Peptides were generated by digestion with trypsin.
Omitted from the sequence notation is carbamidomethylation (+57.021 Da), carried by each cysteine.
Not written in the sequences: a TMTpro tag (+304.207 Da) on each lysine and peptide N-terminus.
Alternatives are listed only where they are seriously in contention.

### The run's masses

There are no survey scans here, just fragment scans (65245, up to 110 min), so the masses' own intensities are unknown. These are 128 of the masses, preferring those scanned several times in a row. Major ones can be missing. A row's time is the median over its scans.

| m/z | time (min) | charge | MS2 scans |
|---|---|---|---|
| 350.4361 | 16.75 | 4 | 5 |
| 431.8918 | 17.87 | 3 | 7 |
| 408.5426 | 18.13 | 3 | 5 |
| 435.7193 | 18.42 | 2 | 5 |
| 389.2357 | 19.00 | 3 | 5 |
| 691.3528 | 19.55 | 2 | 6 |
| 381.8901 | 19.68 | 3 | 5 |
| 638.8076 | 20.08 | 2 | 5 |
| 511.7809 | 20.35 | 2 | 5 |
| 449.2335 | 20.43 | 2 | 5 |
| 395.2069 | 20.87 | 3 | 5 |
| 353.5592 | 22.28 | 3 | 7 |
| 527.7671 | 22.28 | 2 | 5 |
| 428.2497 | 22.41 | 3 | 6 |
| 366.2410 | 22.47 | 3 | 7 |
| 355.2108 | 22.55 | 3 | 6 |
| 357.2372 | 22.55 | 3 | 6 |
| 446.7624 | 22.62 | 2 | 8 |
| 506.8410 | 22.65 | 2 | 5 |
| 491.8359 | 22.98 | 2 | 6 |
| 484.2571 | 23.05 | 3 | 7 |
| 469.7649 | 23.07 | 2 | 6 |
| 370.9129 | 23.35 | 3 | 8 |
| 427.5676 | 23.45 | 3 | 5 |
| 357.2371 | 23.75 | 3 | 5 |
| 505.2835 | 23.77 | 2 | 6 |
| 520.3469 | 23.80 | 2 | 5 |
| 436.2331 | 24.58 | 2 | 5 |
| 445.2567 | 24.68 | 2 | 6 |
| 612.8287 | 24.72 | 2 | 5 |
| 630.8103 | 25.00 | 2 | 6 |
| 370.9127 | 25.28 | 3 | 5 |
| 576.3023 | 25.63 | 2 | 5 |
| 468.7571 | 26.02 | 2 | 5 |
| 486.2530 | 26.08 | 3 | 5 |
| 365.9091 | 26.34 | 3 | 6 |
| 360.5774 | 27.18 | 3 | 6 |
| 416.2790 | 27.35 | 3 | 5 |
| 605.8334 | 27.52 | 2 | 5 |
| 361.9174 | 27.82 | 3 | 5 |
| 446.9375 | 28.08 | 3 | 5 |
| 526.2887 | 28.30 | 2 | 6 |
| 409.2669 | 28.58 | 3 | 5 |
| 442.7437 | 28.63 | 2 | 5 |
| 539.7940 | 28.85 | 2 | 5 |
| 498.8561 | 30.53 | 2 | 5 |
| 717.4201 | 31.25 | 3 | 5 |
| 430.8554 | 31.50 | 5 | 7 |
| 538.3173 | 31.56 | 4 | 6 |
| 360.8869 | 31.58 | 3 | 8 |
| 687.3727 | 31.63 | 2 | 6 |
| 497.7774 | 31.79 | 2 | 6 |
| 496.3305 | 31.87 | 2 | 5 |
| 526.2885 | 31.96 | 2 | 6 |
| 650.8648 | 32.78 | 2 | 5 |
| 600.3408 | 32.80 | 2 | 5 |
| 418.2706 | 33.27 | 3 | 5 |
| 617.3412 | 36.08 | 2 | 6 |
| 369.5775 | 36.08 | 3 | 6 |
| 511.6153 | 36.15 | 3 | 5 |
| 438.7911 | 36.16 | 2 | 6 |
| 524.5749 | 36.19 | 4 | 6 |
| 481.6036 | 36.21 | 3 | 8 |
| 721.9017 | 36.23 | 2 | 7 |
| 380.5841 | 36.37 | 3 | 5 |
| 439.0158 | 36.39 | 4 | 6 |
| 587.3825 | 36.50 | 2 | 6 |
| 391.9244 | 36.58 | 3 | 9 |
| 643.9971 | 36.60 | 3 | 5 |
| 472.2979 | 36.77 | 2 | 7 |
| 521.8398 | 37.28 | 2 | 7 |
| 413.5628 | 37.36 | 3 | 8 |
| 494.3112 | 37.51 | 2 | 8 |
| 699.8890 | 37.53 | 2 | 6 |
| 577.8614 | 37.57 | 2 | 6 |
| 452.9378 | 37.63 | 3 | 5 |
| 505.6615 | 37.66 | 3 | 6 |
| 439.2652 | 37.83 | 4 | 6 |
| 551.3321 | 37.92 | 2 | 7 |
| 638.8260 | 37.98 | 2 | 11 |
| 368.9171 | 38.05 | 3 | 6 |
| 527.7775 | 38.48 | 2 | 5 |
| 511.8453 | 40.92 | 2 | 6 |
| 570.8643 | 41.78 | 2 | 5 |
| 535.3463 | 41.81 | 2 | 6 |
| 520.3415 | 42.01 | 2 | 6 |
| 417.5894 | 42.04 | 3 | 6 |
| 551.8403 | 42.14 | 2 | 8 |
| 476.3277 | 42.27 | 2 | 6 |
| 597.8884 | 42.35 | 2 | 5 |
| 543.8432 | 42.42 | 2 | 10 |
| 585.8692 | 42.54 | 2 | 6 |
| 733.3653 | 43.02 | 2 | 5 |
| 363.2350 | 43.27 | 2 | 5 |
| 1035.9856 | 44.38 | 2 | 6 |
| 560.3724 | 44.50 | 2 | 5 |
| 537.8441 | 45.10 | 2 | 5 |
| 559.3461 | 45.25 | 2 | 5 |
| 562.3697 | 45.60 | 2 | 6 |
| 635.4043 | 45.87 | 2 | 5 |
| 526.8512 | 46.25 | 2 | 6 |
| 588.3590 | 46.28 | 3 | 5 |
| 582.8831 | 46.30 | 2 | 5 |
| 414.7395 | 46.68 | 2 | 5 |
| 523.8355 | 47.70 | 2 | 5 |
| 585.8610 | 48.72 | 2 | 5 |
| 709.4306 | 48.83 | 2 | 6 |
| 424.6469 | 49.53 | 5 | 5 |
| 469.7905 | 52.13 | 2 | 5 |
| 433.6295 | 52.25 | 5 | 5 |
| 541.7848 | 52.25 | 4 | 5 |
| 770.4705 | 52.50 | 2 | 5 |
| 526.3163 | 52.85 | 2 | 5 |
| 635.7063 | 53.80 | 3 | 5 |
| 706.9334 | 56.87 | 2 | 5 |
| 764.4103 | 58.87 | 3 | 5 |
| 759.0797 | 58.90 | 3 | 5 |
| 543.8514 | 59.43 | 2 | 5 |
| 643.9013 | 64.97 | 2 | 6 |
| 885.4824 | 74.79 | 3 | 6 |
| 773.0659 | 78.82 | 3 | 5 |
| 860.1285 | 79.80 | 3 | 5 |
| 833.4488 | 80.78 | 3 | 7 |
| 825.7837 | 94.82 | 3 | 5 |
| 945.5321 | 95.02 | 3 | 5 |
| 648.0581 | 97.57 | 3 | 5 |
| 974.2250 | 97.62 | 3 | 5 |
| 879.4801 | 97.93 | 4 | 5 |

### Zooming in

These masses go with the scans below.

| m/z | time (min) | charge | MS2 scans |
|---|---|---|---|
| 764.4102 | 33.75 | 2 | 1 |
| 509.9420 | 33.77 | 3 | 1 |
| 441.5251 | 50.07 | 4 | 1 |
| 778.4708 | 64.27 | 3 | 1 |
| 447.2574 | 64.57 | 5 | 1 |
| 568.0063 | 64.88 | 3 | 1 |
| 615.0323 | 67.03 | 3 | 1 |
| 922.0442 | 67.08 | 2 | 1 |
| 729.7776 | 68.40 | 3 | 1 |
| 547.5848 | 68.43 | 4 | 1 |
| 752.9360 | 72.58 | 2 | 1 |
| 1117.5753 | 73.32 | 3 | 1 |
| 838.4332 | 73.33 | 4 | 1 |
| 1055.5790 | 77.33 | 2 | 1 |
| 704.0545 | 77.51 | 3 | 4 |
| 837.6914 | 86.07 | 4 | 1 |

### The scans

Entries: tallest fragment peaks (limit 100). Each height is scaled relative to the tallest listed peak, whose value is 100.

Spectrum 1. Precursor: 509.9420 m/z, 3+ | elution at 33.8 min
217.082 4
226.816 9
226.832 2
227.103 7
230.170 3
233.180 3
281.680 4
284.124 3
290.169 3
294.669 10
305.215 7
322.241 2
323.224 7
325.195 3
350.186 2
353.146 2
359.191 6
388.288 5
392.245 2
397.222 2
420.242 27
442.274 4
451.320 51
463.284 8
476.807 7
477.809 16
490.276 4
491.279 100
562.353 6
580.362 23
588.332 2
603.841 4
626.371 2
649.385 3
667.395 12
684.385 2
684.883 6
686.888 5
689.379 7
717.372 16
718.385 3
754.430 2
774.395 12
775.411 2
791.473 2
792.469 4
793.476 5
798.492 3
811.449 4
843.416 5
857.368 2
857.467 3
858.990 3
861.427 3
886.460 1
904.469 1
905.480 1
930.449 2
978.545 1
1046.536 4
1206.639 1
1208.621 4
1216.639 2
Best hit: DAPEGSSEK
Confidence: 0.99
Not ruled out: n/a
Annotation: 217.082: int(SE), 227.103: int(PE), 281.680: y2-H2O++, 284.124: int(PEG), 305.215: tag ion, 325.195: y3-H2O++, 392.245: a1, 397.222: y5-H2O++, 420.242: b1, 451.320: y1, 463.284: a2, 491.279: b2, 562.353: y2-H2O, 580.362: y2, 588.332: b3, 649.385: y3-H2O, 667.395: y3, 689.379: a4, 717.372: b4, 754.430: y4, 774.395: b5, 811.449: y5, 843.416: b6-H2O, 861.427: b6, 930.449: b7-H2O

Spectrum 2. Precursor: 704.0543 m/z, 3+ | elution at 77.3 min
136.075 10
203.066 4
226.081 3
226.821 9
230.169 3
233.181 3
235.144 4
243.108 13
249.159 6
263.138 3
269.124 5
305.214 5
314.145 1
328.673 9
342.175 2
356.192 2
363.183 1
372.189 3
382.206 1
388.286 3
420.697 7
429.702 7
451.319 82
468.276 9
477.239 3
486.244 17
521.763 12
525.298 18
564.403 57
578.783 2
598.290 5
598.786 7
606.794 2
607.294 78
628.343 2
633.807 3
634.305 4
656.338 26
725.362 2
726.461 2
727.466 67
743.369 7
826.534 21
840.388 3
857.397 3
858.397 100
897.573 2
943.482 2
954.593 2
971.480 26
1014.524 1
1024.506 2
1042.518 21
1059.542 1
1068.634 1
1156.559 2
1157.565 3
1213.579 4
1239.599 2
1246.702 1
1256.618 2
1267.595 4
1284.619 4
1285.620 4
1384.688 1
Best hit: YGMSDLANGAVYIK
Confidence: 0.99
Not ruled out: n/a
Annotation: 136.075: Y immonium, 203.066: int(SD), 235.144: int(VY-CO), 243.108: int(ANG), 263.138: int(VY), 305.214: tag ion, 314.145: int(ANGA), 342.175: int(NGAV), 356.192: int(LANG), 451.319: y1, 468.276: b1, 525.298: b2, 564.403: y2, 628.343: a3, 656.338: b3, 725.362: b4-H2O, 727.466: y3, 743.369: b4, 826.534: y4, 840.388: b5-H2O, 858.397: b5, 897.573: y5, 943.482: a6, 954.593: y6, 971.480: b6, 1014.524: a7, 1024.506: b7-H2O, 1042.518: b7, 1068.634: y7, 1156.559: b8, 1157.565: b8 isotope, 1213.579: b9, 1256.618: a10, 1267.595: b10-NH3, 1284.619: b10, 1285.620: b10 isotope

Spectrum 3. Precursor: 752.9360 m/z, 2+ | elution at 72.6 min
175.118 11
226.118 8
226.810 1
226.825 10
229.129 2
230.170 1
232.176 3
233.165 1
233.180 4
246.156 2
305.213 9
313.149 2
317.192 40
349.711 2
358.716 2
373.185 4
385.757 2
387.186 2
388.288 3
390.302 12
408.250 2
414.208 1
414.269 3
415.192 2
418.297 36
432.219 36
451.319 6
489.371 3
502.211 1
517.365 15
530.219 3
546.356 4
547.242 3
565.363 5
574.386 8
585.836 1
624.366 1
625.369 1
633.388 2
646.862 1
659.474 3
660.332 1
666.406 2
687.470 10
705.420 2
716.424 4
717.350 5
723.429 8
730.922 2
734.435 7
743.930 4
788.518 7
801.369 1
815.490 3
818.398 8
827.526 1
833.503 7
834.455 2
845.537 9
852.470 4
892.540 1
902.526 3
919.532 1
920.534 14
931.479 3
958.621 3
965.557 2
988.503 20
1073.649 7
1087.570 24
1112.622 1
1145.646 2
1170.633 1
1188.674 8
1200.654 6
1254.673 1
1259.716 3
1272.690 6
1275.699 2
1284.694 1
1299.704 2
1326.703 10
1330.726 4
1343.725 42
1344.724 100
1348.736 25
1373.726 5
Best hit: LVGLTGIDDAAR
Confidence: 0.99
Not ruled out: n/a
Annotation: 175.118: y1, 229.129: y2-NH3, 246.156: y2, 305.213: tag ion, 317.192: y3, 387.186: int(TGID), 390.302: a1, 414.208: y4-H2O, 415.192: y4-NH3, 418.297: b1, 432.219: y4, 489.371: a2, 517.365: b2, 530.219: y5-NH3, 547.242: y5, 574.386: b3, 659.474: a4, 660.332: y6, 687.470: b4, 717.350: y7, 743.930: prec-H2O++, 788.518: b5, 801.369: y8-NH3, 818.398: y8, 827.526: b6-H2O, 845.537: b6, 931.479: y9, 958.621: b7, 988.503: y10, 1073.649: b8, 1087.570: y11, 1188.674: b9, 1259.716: b10
Probable second peptide in the scan: LQSTVSPQFLEGTNK [z=3] - 451.319: y1, 546.356: b2, 565.363: y2, 633.388: b3, 666.406: y3, 723.429: y4, 734.435: b4, 833.503: b5, 852.470: y5, 920.534: b6, 965.557: y6, 1112.622: y7, 1145.646: b8

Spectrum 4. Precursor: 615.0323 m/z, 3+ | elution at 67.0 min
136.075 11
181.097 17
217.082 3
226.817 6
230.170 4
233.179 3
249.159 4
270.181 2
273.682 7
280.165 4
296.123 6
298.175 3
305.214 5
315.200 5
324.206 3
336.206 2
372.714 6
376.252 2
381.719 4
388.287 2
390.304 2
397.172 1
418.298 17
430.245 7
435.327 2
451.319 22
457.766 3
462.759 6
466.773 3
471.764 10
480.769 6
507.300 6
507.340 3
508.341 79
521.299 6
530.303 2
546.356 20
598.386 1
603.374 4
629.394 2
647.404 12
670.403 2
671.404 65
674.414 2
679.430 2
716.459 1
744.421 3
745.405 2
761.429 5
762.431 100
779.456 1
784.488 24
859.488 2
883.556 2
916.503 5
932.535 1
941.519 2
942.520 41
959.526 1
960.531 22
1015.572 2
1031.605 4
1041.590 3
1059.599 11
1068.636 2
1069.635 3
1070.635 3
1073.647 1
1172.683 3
Best hit: LQTDPTVIYGK
Confidence: 0.99
Not ruled out: n/a
Annotation: 136.075: Y immonium, 217.082: int(TD), 280.165: int(PTV-H2O), 298.175: int(PTV), 305.214: tag ion, 336.206: y3++, 390.304: a1, 418.298: b1, 451.319: y1, 508.341: y2, 546.356: b2, 629.394: b3-H2O, 647.404: b3, 671.404: y3, 744.421: b4-H2O, 745.405: b4-NH3, 762.431: b4, 784.488: y4, 859.488: b5, 883.556: y5, 932.535: a6, 942.520: b6-H2O, 960.531: b6, 1031.605: a7, 1041.590: b7-H2O, 1059.599: b7, 1172.683: b8

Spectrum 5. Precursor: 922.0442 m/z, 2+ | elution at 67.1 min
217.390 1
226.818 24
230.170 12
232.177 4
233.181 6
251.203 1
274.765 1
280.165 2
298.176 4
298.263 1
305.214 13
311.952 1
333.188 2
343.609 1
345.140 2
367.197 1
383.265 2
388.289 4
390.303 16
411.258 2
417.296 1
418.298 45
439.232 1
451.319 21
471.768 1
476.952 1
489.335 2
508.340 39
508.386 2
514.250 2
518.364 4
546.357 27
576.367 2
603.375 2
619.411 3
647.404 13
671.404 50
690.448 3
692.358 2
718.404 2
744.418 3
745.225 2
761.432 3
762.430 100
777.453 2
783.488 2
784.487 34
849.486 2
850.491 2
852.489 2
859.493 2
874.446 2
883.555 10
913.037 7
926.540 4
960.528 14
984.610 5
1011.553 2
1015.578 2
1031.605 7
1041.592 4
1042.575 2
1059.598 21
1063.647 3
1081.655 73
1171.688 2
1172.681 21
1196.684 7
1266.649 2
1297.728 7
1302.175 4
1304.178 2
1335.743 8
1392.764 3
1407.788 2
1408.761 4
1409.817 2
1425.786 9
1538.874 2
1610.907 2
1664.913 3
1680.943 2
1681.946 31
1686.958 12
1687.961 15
Same neutral mass as scan 4, in a different charge state and at about the same time. The peaks in common include that scan's b6, b7, b8, y1, y2, y3, y4 and y5.
Best hit: LQTDPTVIYGK
Confidence: 0.99
Not ruled out: n/a
Annotation: 280.165: int(PTV-H2O), 298.176: int(PTV), 305.214: tag ion, 345.140: int(QTD), 390.303: a1, 411.258: int(PTVI), 418.298: b1, 451.319: y1, 508.340: y2, 518.364: a2, 546.357: b2, 619.411: a3, 647.404: b3, 671.404: y3, 744.418: b4-H2O, 762.430: b4, 784.487: y4, 883.555: y5, 913.037: prec-H2O++, 960.528: b6, 984.610: y6, 1031.605: a7, 1041.592: b7-H2O, 1042.575: b7-NH3, 1059.598: b7, 1063.647: y7-H2O, 1081.655: y7, 1172.681: b8, 1196.684: y8, 1297.728: y9, 1335.743: b9, 1392.764: b10, 1407.788: y10-H2O, 1408.761: y10-NH3, 1425.786: y10

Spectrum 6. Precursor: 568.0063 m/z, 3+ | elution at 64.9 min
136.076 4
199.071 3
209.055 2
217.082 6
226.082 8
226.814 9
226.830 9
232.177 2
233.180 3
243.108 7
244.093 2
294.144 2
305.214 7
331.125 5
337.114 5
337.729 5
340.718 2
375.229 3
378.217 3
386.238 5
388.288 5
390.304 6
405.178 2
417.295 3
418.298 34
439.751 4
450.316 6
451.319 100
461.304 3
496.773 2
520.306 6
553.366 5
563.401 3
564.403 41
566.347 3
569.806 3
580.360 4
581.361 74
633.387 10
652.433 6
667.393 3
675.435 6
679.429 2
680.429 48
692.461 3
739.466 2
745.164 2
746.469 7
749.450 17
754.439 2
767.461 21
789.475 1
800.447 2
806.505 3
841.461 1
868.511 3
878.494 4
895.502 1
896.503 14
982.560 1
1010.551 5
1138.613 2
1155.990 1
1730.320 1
Best hit: LYVSENQLK
Confidence: 0.99
Not ruled out: n/a
Annotation: 136.076: Y immonium, 199.071: int(SE-H2O), 217.082: int(SE), 226.082: int(EN-H2O), 243.108: int(NQ), 244.093: int(EN), 305.214: tag ion, 331.125: int(SEN), 390.304: a1, 418.298: b1, 451.319: y1, 553.366: a2, 564.403: y2, 581.361: b2, 652.433: a3, 675.435: y3-NH3, 680.429: b3, 692.461: y3, 739.466: a4, 749.450: b4-H2O, 767.461: b4, 789.475: y4-NH3, 806.505: y4, 868.511: a5, 878.494: b5-H2O, 896.503: b5, 1010.551: b6, 1138.613: b7

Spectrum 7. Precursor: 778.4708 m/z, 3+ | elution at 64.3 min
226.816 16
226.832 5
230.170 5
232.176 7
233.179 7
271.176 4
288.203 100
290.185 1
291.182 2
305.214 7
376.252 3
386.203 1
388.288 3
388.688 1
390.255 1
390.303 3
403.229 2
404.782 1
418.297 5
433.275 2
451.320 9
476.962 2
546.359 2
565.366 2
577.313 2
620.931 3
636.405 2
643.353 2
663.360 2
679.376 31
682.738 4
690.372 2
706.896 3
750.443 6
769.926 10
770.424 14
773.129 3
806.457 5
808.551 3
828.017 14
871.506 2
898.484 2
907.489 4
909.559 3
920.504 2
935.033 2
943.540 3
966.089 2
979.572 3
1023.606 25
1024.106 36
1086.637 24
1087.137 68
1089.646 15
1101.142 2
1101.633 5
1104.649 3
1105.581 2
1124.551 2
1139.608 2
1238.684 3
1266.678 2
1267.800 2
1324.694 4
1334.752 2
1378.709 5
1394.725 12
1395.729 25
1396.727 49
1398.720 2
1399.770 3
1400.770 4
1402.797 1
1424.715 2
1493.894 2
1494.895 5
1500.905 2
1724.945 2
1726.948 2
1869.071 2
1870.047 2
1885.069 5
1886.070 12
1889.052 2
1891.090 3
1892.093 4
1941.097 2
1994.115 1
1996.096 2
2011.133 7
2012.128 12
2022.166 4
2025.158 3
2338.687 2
Best hit: AKKGELDYLDLR
Confidence: 0.50
Not ruled out: AKKGELDYIDLR 0.50
These differ only by I and L, which have the same mass.
Annotation, assuming the first: 271.176: y2-NH3, 288.203: y2, 305.214: tag ion, 376.252: b1, 386.203: y3-NH3, 403.229: y3, 404.782: b2++, 620.931: b3++, 679.376: y5, 808.551: b2, 828.017: b7++, 907.489: y7, 909.559: b8++, 966.089: b9++, 979.572: y11++, 1023.606: b10++, 1024.106: b10++ isotope

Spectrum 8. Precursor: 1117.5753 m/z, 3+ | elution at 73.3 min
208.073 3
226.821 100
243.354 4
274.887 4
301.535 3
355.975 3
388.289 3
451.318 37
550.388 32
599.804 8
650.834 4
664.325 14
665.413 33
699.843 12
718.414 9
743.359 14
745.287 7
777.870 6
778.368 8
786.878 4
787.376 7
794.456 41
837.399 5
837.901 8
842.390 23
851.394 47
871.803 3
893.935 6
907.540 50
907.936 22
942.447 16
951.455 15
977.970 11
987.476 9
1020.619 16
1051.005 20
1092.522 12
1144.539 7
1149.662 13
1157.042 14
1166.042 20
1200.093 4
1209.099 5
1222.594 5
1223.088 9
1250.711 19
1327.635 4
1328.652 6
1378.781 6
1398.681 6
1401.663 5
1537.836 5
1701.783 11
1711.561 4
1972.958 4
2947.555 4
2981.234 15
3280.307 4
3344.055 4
Best hit: RGAEYTSEEASSEISAQTEIIEDVK
Confidence: 0.99
Not ruled out: n/a
Annotation: 451.318: y1, 550.388: y2, 599.804: b8++, 664.325: b9++, 665.413: y3, 699.843: b10++, 718.414: b4, 743.359: b11++, 777.870: b12-H2O++, 778.368: b12-NH3++, 786.878: b12++, 787.376: b12++ isotope, 794.456: y4, 842.390: b13-H2O++, 851.394: b13++, 907.540: y5, 907.936: b14++, 942.447: b15-H2O++, 951.455: b15++, 977.970: b16-H2O++, 1020.619: y6, 1051.005: b17++, 1092.522: b18-H2O++, 1149.662: y7, 1157.042: b19-H2O++, 1166.042: b19++, 1222.594: b20++, 1223.088: b20++ isotope, 1250.711: y8, 1327.635: b9, 1378.781: y9, 1398.681: b10, 1701.783: b13, 1972.958: b16

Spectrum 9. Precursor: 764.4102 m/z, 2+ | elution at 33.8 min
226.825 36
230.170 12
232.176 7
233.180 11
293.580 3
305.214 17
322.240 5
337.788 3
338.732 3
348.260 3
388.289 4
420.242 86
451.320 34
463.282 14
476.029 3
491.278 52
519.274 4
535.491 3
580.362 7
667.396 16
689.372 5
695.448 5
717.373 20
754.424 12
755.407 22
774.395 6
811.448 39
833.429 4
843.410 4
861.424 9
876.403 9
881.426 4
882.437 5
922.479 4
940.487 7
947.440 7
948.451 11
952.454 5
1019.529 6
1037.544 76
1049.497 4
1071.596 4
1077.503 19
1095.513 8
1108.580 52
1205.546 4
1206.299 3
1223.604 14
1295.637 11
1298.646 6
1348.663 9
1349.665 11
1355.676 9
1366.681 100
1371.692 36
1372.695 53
The same neutral mass as scan 1, in a different charge state and at about the same time. The peaks in common include scan 1's b4, b5, b6, y1, y2, y3, y4 and y5.
Best hit: DAPEGSSEK
Confidence: 0.99
Not ruled out: n/a
Annotation: 305.214: tag ion, 420.242: b1, 451.320: y1, 463.282: a2, 491.278: b2, 519.274: y7++, 580.362: y2, 667.396: y3, 717.373: b4, 754.424: y4, 755.407: prec-H2O++, 774.395: b5, 811.448: y5, 833.429: a6, 843.410: b6-H2O, 861.424: b6, 922.479: y6-H2O, 940.487: y6, 948.451: b7, 1019.529: y7-H2O, 1037.544: y7, 1077.503: b8, 1108.580: y8

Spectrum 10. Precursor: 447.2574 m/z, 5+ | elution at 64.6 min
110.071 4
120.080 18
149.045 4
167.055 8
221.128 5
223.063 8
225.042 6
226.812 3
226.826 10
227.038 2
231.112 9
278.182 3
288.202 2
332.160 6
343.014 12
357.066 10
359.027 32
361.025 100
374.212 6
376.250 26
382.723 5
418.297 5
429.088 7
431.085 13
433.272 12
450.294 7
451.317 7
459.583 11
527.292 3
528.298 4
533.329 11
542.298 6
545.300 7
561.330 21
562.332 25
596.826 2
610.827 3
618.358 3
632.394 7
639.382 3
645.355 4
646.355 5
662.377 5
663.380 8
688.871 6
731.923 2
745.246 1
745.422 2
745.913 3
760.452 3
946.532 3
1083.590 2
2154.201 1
Best hit: IHLYDHHVGLVVEQLR
Confidence: 0.90
Not ruled out: n/a
Annotation: 110.071: H immonium, 278.182: b2++, 288.202: y2, 418.297: b1, 459.583: b9+++, 527.292: y4-H2O, 542.298: b6++, 545.300: y4, 610.827: b7++, 688.871: b9++, 946.532: b5, 1083.590: b6

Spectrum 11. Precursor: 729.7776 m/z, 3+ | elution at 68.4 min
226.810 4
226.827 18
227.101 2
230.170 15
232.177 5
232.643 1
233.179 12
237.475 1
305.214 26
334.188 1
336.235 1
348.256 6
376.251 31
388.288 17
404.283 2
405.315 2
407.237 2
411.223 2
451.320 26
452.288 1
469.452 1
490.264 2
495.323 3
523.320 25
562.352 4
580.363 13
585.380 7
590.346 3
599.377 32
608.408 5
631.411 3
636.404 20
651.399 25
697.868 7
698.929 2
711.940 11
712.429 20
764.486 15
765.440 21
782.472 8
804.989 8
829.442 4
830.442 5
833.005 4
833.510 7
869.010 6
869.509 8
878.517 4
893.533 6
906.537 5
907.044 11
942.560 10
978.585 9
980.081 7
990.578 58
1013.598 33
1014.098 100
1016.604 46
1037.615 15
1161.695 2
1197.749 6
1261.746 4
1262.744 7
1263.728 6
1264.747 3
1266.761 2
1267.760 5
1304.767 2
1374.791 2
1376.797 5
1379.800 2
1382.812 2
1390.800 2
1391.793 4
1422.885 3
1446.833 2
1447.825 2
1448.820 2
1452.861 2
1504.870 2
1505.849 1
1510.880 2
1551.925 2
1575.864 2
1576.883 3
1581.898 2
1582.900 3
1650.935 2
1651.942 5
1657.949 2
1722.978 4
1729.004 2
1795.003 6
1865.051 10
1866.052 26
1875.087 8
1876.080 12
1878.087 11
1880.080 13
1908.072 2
Best hit: AFIEKPELAEK
Confidence: 0.99
Not ruled out: n/a
Annotation: 305.214: tag ion, 348.256: a1, 376.251: b1, 411.223: int(PELA), 451.320: y1, 495.323: a2, 523.320: b2, 562.352: y2-H2O, 580.363: y2, 599.377: b5++, 608.408: a3, 636.404: b3, 651.399: y3, 711.940: y7++, 712.429: b7++, 764.486: y4, 765.440: b4, 833.005: y9++, 833.510: y9++ isotope, 869.010: b10++, 869.509: b10++ isotope, 893.533: y5, 906.537: y10++, 990.578: y6, 1197.749: b5, 1422.885: y7, 1551.925: y8

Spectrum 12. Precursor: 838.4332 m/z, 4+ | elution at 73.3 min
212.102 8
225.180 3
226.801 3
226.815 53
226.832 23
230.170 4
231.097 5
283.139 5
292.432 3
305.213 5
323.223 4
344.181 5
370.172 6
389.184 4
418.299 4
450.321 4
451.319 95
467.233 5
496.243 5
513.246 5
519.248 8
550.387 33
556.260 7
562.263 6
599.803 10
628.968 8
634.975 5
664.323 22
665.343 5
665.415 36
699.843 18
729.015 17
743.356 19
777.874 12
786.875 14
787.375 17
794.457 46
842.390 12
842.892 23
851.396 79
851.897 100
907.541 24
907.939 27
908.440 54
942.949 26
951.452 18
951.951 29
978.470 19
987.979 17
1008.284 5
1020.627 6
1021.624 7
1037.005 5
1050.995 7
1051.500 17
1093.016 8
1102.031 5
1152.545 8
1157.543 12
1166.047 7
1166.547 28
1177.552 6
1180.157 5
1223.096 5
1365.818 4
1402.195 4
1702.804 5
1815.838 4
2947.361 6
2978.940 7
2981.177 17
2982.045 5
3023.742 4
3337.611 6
The same neutral mass as scan 8, at another charge and at about the same time. Shared peaks include scan 8's b17++, b19++, y1, y2, y3, y4, y5 and y6.
Best hit: RGAEYTSEEASSEISAQTEIIEDVK
Confidence: 0.99
Not ruled out: n/a
Annotation: 231.097: int(TE), 305.213: tag ion, 344.181: int(TEI), 451.319: y1, 550.387: y2, 599.803: b8++, 664.323: b9++, 665.415: y3, 699.843: b10++, 743.356: b11++, 777.874: b12-H2O++, 786.875: b12++, 787.375: b12++ isotope, 794.457: y4, 842.390: b13-H2O++, 842.892: b13-H2O++ isotope, 851.396: b13++, 851.897: b13++ isotope, 907.541: y5, 907.939: b14++, 908.440: b14++ isotope, 942.949: b15-NH3++, 951.452: b15++, 951.951: b15++ isotope, 1020.627: y6, 1021.624: y6 isotope, 1050.995: b17++, 1051.500: b17++ isotope, 1093.016: b18-NH3++, 1157.543: b19-NH3++, 1166.047: b19++

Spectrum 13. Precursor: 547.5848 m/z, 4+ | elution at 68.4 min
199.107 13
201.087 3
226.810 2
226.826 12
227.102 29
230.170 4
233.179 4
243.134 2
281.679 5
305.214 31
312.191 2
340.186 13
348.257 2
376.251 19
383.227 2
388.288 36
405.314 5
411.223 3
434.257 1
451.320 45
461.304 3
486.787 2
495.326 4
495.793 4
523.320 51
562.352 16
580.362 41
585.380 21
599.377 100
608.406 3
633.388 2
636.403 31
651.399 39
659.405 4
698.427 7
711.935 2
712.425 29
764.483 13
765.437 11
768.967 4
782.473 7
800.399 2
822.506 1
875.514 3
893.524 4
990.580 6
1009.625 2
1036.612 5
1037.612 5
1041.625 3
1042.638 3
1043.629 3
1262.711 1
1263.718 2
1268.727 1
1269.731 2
The same neutral mass as scan 11, in a different charge state and at about the same time. Recurring here: that scan's b5++, b7++, y1, y2, y3, y4, y5 and y6.
Best hit: AFIEKPELAEK
Confidence: 0.99
Not ruled out: n/a
Annotation: 199.107: int(PE-CO), 201.087: int(AE), 227.102: int(PE), 243.134: int(IE), 281.679: y2-H2O++, 305.214: tag ion, 340.186: int(PEL), 348.257: a1, 376.251: b1, 411.223: int(PELA), 451.320: y1, 486.787: y6-H2O++, 495.326: a2, 495.793: y6++, 523.320: b2, 562.352: y2-H2O, 580.362: y2, 599.377: b5++, 608.406: a3, 633.388: y3-H2O, 636.403: b3, 651.399: y3, 659.405: int(EKP), 712.425: b7++, 764.483: y4, 768.967: b8++, 822.506: int(FIEK), 875.514: y5-H2O, 893.524: y5, 990.580: y6

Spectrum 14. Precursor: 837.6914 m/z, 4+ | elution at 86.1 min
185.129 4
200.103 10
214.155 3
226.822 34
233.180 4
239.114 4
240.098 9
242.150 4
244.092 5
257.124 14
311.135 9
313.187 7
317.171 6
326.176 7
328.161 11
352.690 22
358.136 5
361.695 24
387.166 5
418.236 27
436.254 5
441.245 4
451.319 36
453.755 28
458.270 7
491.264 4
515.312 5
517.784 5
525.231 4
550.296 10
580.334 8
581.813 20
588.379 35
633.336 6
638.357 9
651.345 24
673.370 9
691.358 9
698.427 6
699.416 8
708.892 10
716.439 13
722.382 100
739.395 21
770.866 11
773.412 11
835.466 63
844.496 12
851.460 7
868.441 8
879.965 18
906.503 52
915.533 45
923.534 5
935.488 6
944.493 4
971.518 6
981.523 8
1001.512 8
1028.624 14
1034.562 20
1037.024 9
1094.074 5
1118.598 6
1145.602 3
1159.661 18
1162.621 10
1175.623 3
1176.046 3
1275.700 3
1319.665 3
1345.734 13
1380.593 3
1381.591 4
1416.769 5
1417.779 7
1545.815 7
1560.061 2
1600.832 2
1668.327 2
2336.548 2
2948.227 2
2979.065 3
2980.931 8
Best hit: MNTALAQQIANEGGVEAWMIAQQHK
Confidence: 0.99
Not ruled out: n/a
Annotation: 185.129: int(AL), 200.103: int(AQ), 214.155: int(QI-CO), 242.150: int(QI), 244.092: int(NE), 257.124: int(QQ), 313.187: int(LAQ), 328.161: int(AQQ), 358.136: int(NEGG), 387.166: int(EAW), 436.254: b1, 441.245: int(LAQQ), 451.319: y1, 458.270: y5++, 550.296: b2, 580.334: y7++, 588.379: y2, 633.336: b3-H2O, 651.345: b3, 673.370: y8++, 698.427: y3-H2O, 699.416: y3-NH3, 708.892: y9++, 716.439: y3, 722.382: b4, 773.412: y10++, 835.466: b5, 844.496: y4, 851.460: y12++, 879.965: y13++, 906.503: b6, 915.533: y5, 935.488: y14-H2O++, 944.493: y14++, 1001.512: y15++, 1028.624: y6, 1034.562: b7, 1037.024: y16++, 1145.602: b8-NH3, 1159.661: y7, 1162.621: b8, 1275.700: b9, 1345.734: y8, 1416.769: y9, 1417.779: y9 isotope, 1545.815: y10

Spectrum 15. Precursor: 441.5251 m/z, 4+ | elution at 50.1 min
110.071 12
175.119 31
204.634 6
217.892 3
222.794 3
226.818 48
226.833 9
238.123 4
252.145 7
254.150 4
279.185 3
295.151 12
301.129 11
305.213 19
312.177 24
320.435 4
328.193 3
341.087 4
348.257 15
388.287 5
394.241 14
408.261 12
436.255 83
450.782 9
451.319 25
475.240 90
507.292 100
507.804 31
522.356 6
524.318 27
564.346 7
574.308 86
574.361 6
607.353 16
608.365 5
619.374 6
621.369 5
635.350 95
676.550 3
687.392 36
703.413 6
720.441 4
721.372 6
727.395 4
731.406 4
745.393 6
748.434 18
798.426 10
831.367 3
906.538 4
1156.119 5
Best hit: RPTQLNLNAK
Confidence: 0.90
Not ruled out: n/a
Annotation: 305.213: tag ion, 394.241: b4++, 450.782: b5++, 451.319: y1, 507.804: b6++, 522.356: y2, 564.346: b7++, 619.374: y3-NH3, 621.369: b8++
Probable second peptide in the scan: MAQIVYHR [z=3] - 175.119: y1, 312.177: y2, 475.240: y3, 507.292: b2, 574.308: y4, 635.350: b3, 687.392: y5, 748.434: b4

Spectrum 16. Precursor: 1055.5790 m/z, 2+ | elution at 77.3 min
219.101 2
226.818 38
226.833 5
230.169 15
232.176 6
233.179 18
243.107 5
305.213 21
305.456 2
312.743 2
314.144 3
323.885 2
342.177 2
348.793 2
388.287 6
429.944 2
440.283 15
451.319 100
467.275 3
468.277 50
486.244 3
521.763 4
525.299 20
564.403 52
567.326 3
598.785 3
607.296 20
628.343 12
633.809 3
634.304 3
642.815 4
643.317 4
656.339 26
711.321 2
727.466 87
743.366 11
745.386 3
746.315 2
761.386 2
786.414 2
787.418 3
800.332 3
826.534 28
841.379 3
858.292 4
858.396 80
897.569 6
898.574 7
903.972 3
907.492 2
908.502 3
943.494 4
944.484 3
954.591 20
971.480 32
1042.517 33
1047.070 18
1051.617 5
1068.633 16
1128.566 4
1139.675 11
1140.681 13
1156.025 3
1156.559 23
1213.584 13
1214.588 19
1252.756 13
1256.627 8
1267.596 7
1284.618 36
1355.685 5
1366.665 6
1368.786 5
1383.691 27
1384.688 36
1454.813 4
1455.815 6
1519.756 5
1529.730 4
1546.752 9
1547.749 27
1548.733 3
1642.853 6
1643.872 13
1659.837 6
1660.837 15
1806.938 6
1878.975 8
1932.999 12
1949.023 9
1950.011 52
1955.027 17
Same neutral mass as scan 2, in a different charge state and at about the same time. Recurring here: that scan's b10, y1, y2, y3, y4, y5, y6 and y7.
Best hit: YGMSDLANGAVYIK
Confidence: 0.99
Not ruled out: n/a
Annotation: 243.107: int(ANG), 305.213: tag ion, 314.144: int(ANGA), 342.177: int(NGAV), 440.283: a1, 451.319: y1, 468.277: b1, 525.299: b2, 564.403: y2, 628.343: a3, 656.339: b3, 727.466: y3, 743.366: b4, 826.534: y4, 858.396: b5, 897.569: y5, 954.591: y6, 971.480: b6, 1042.517: b7, 1047.070: prec-NH3++, 1051.617: y7-NH3, 1068.633: y7, 1128.566: a8, 1139.675: y8, 1140.681: y8 isotope, 1156.559: b8, 1213.584: b9, 1214.588: b9 isotope, 1252.756: y9, 1256.627: a10, 1267.596: b10-NH3, 1284.618: b10, 1355.685: a11, 1366.665: b11-NH3, 1383.691: b11, 1384.688: b11 isotope, 1454.813: y11, 1529.730: b12-NH3, 1546.752: b12, 1659.837: b13

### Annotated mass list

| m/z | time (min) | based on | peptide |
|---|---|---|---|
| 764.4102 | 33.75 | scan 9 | DAPEGSSEK |
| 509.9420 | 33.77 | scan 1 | DAPEGSSEK |
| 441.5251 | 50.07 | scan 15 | RPTQLNLNAK |
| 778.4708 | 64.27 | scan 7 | AKKGELDYLDLR (I or L uncertain) |
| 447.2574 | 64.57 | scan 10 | IHLYDHHVGLVVEQLR |
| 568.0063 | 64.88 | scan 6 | LYVSENQLK |
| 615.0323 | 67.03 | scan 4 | LQTDPTVIYGK |
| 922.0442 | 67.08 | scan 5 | LQTDPTVIYGK |
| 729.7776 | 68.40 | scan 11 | AFIEKPELAEK |
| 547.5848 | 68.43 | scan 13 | AFIEKPELAEK |
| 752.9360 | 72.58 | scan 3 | LVGLTGIDDAAR |
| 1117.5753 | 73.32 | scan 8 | RGAEYTSEEASSEISAQTEIIEDVK |
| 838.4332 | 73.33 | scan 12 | RGAEYTSEEASSEISAQTEIIEDVK |
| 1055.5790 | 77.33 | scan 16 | YGMSDLANGAVYIK |
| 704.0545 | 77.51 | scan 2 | YGMSDLANGAVYIK |
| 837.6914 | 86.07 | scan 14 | MNTALAQQIANEGGVEAWMIAQQHK |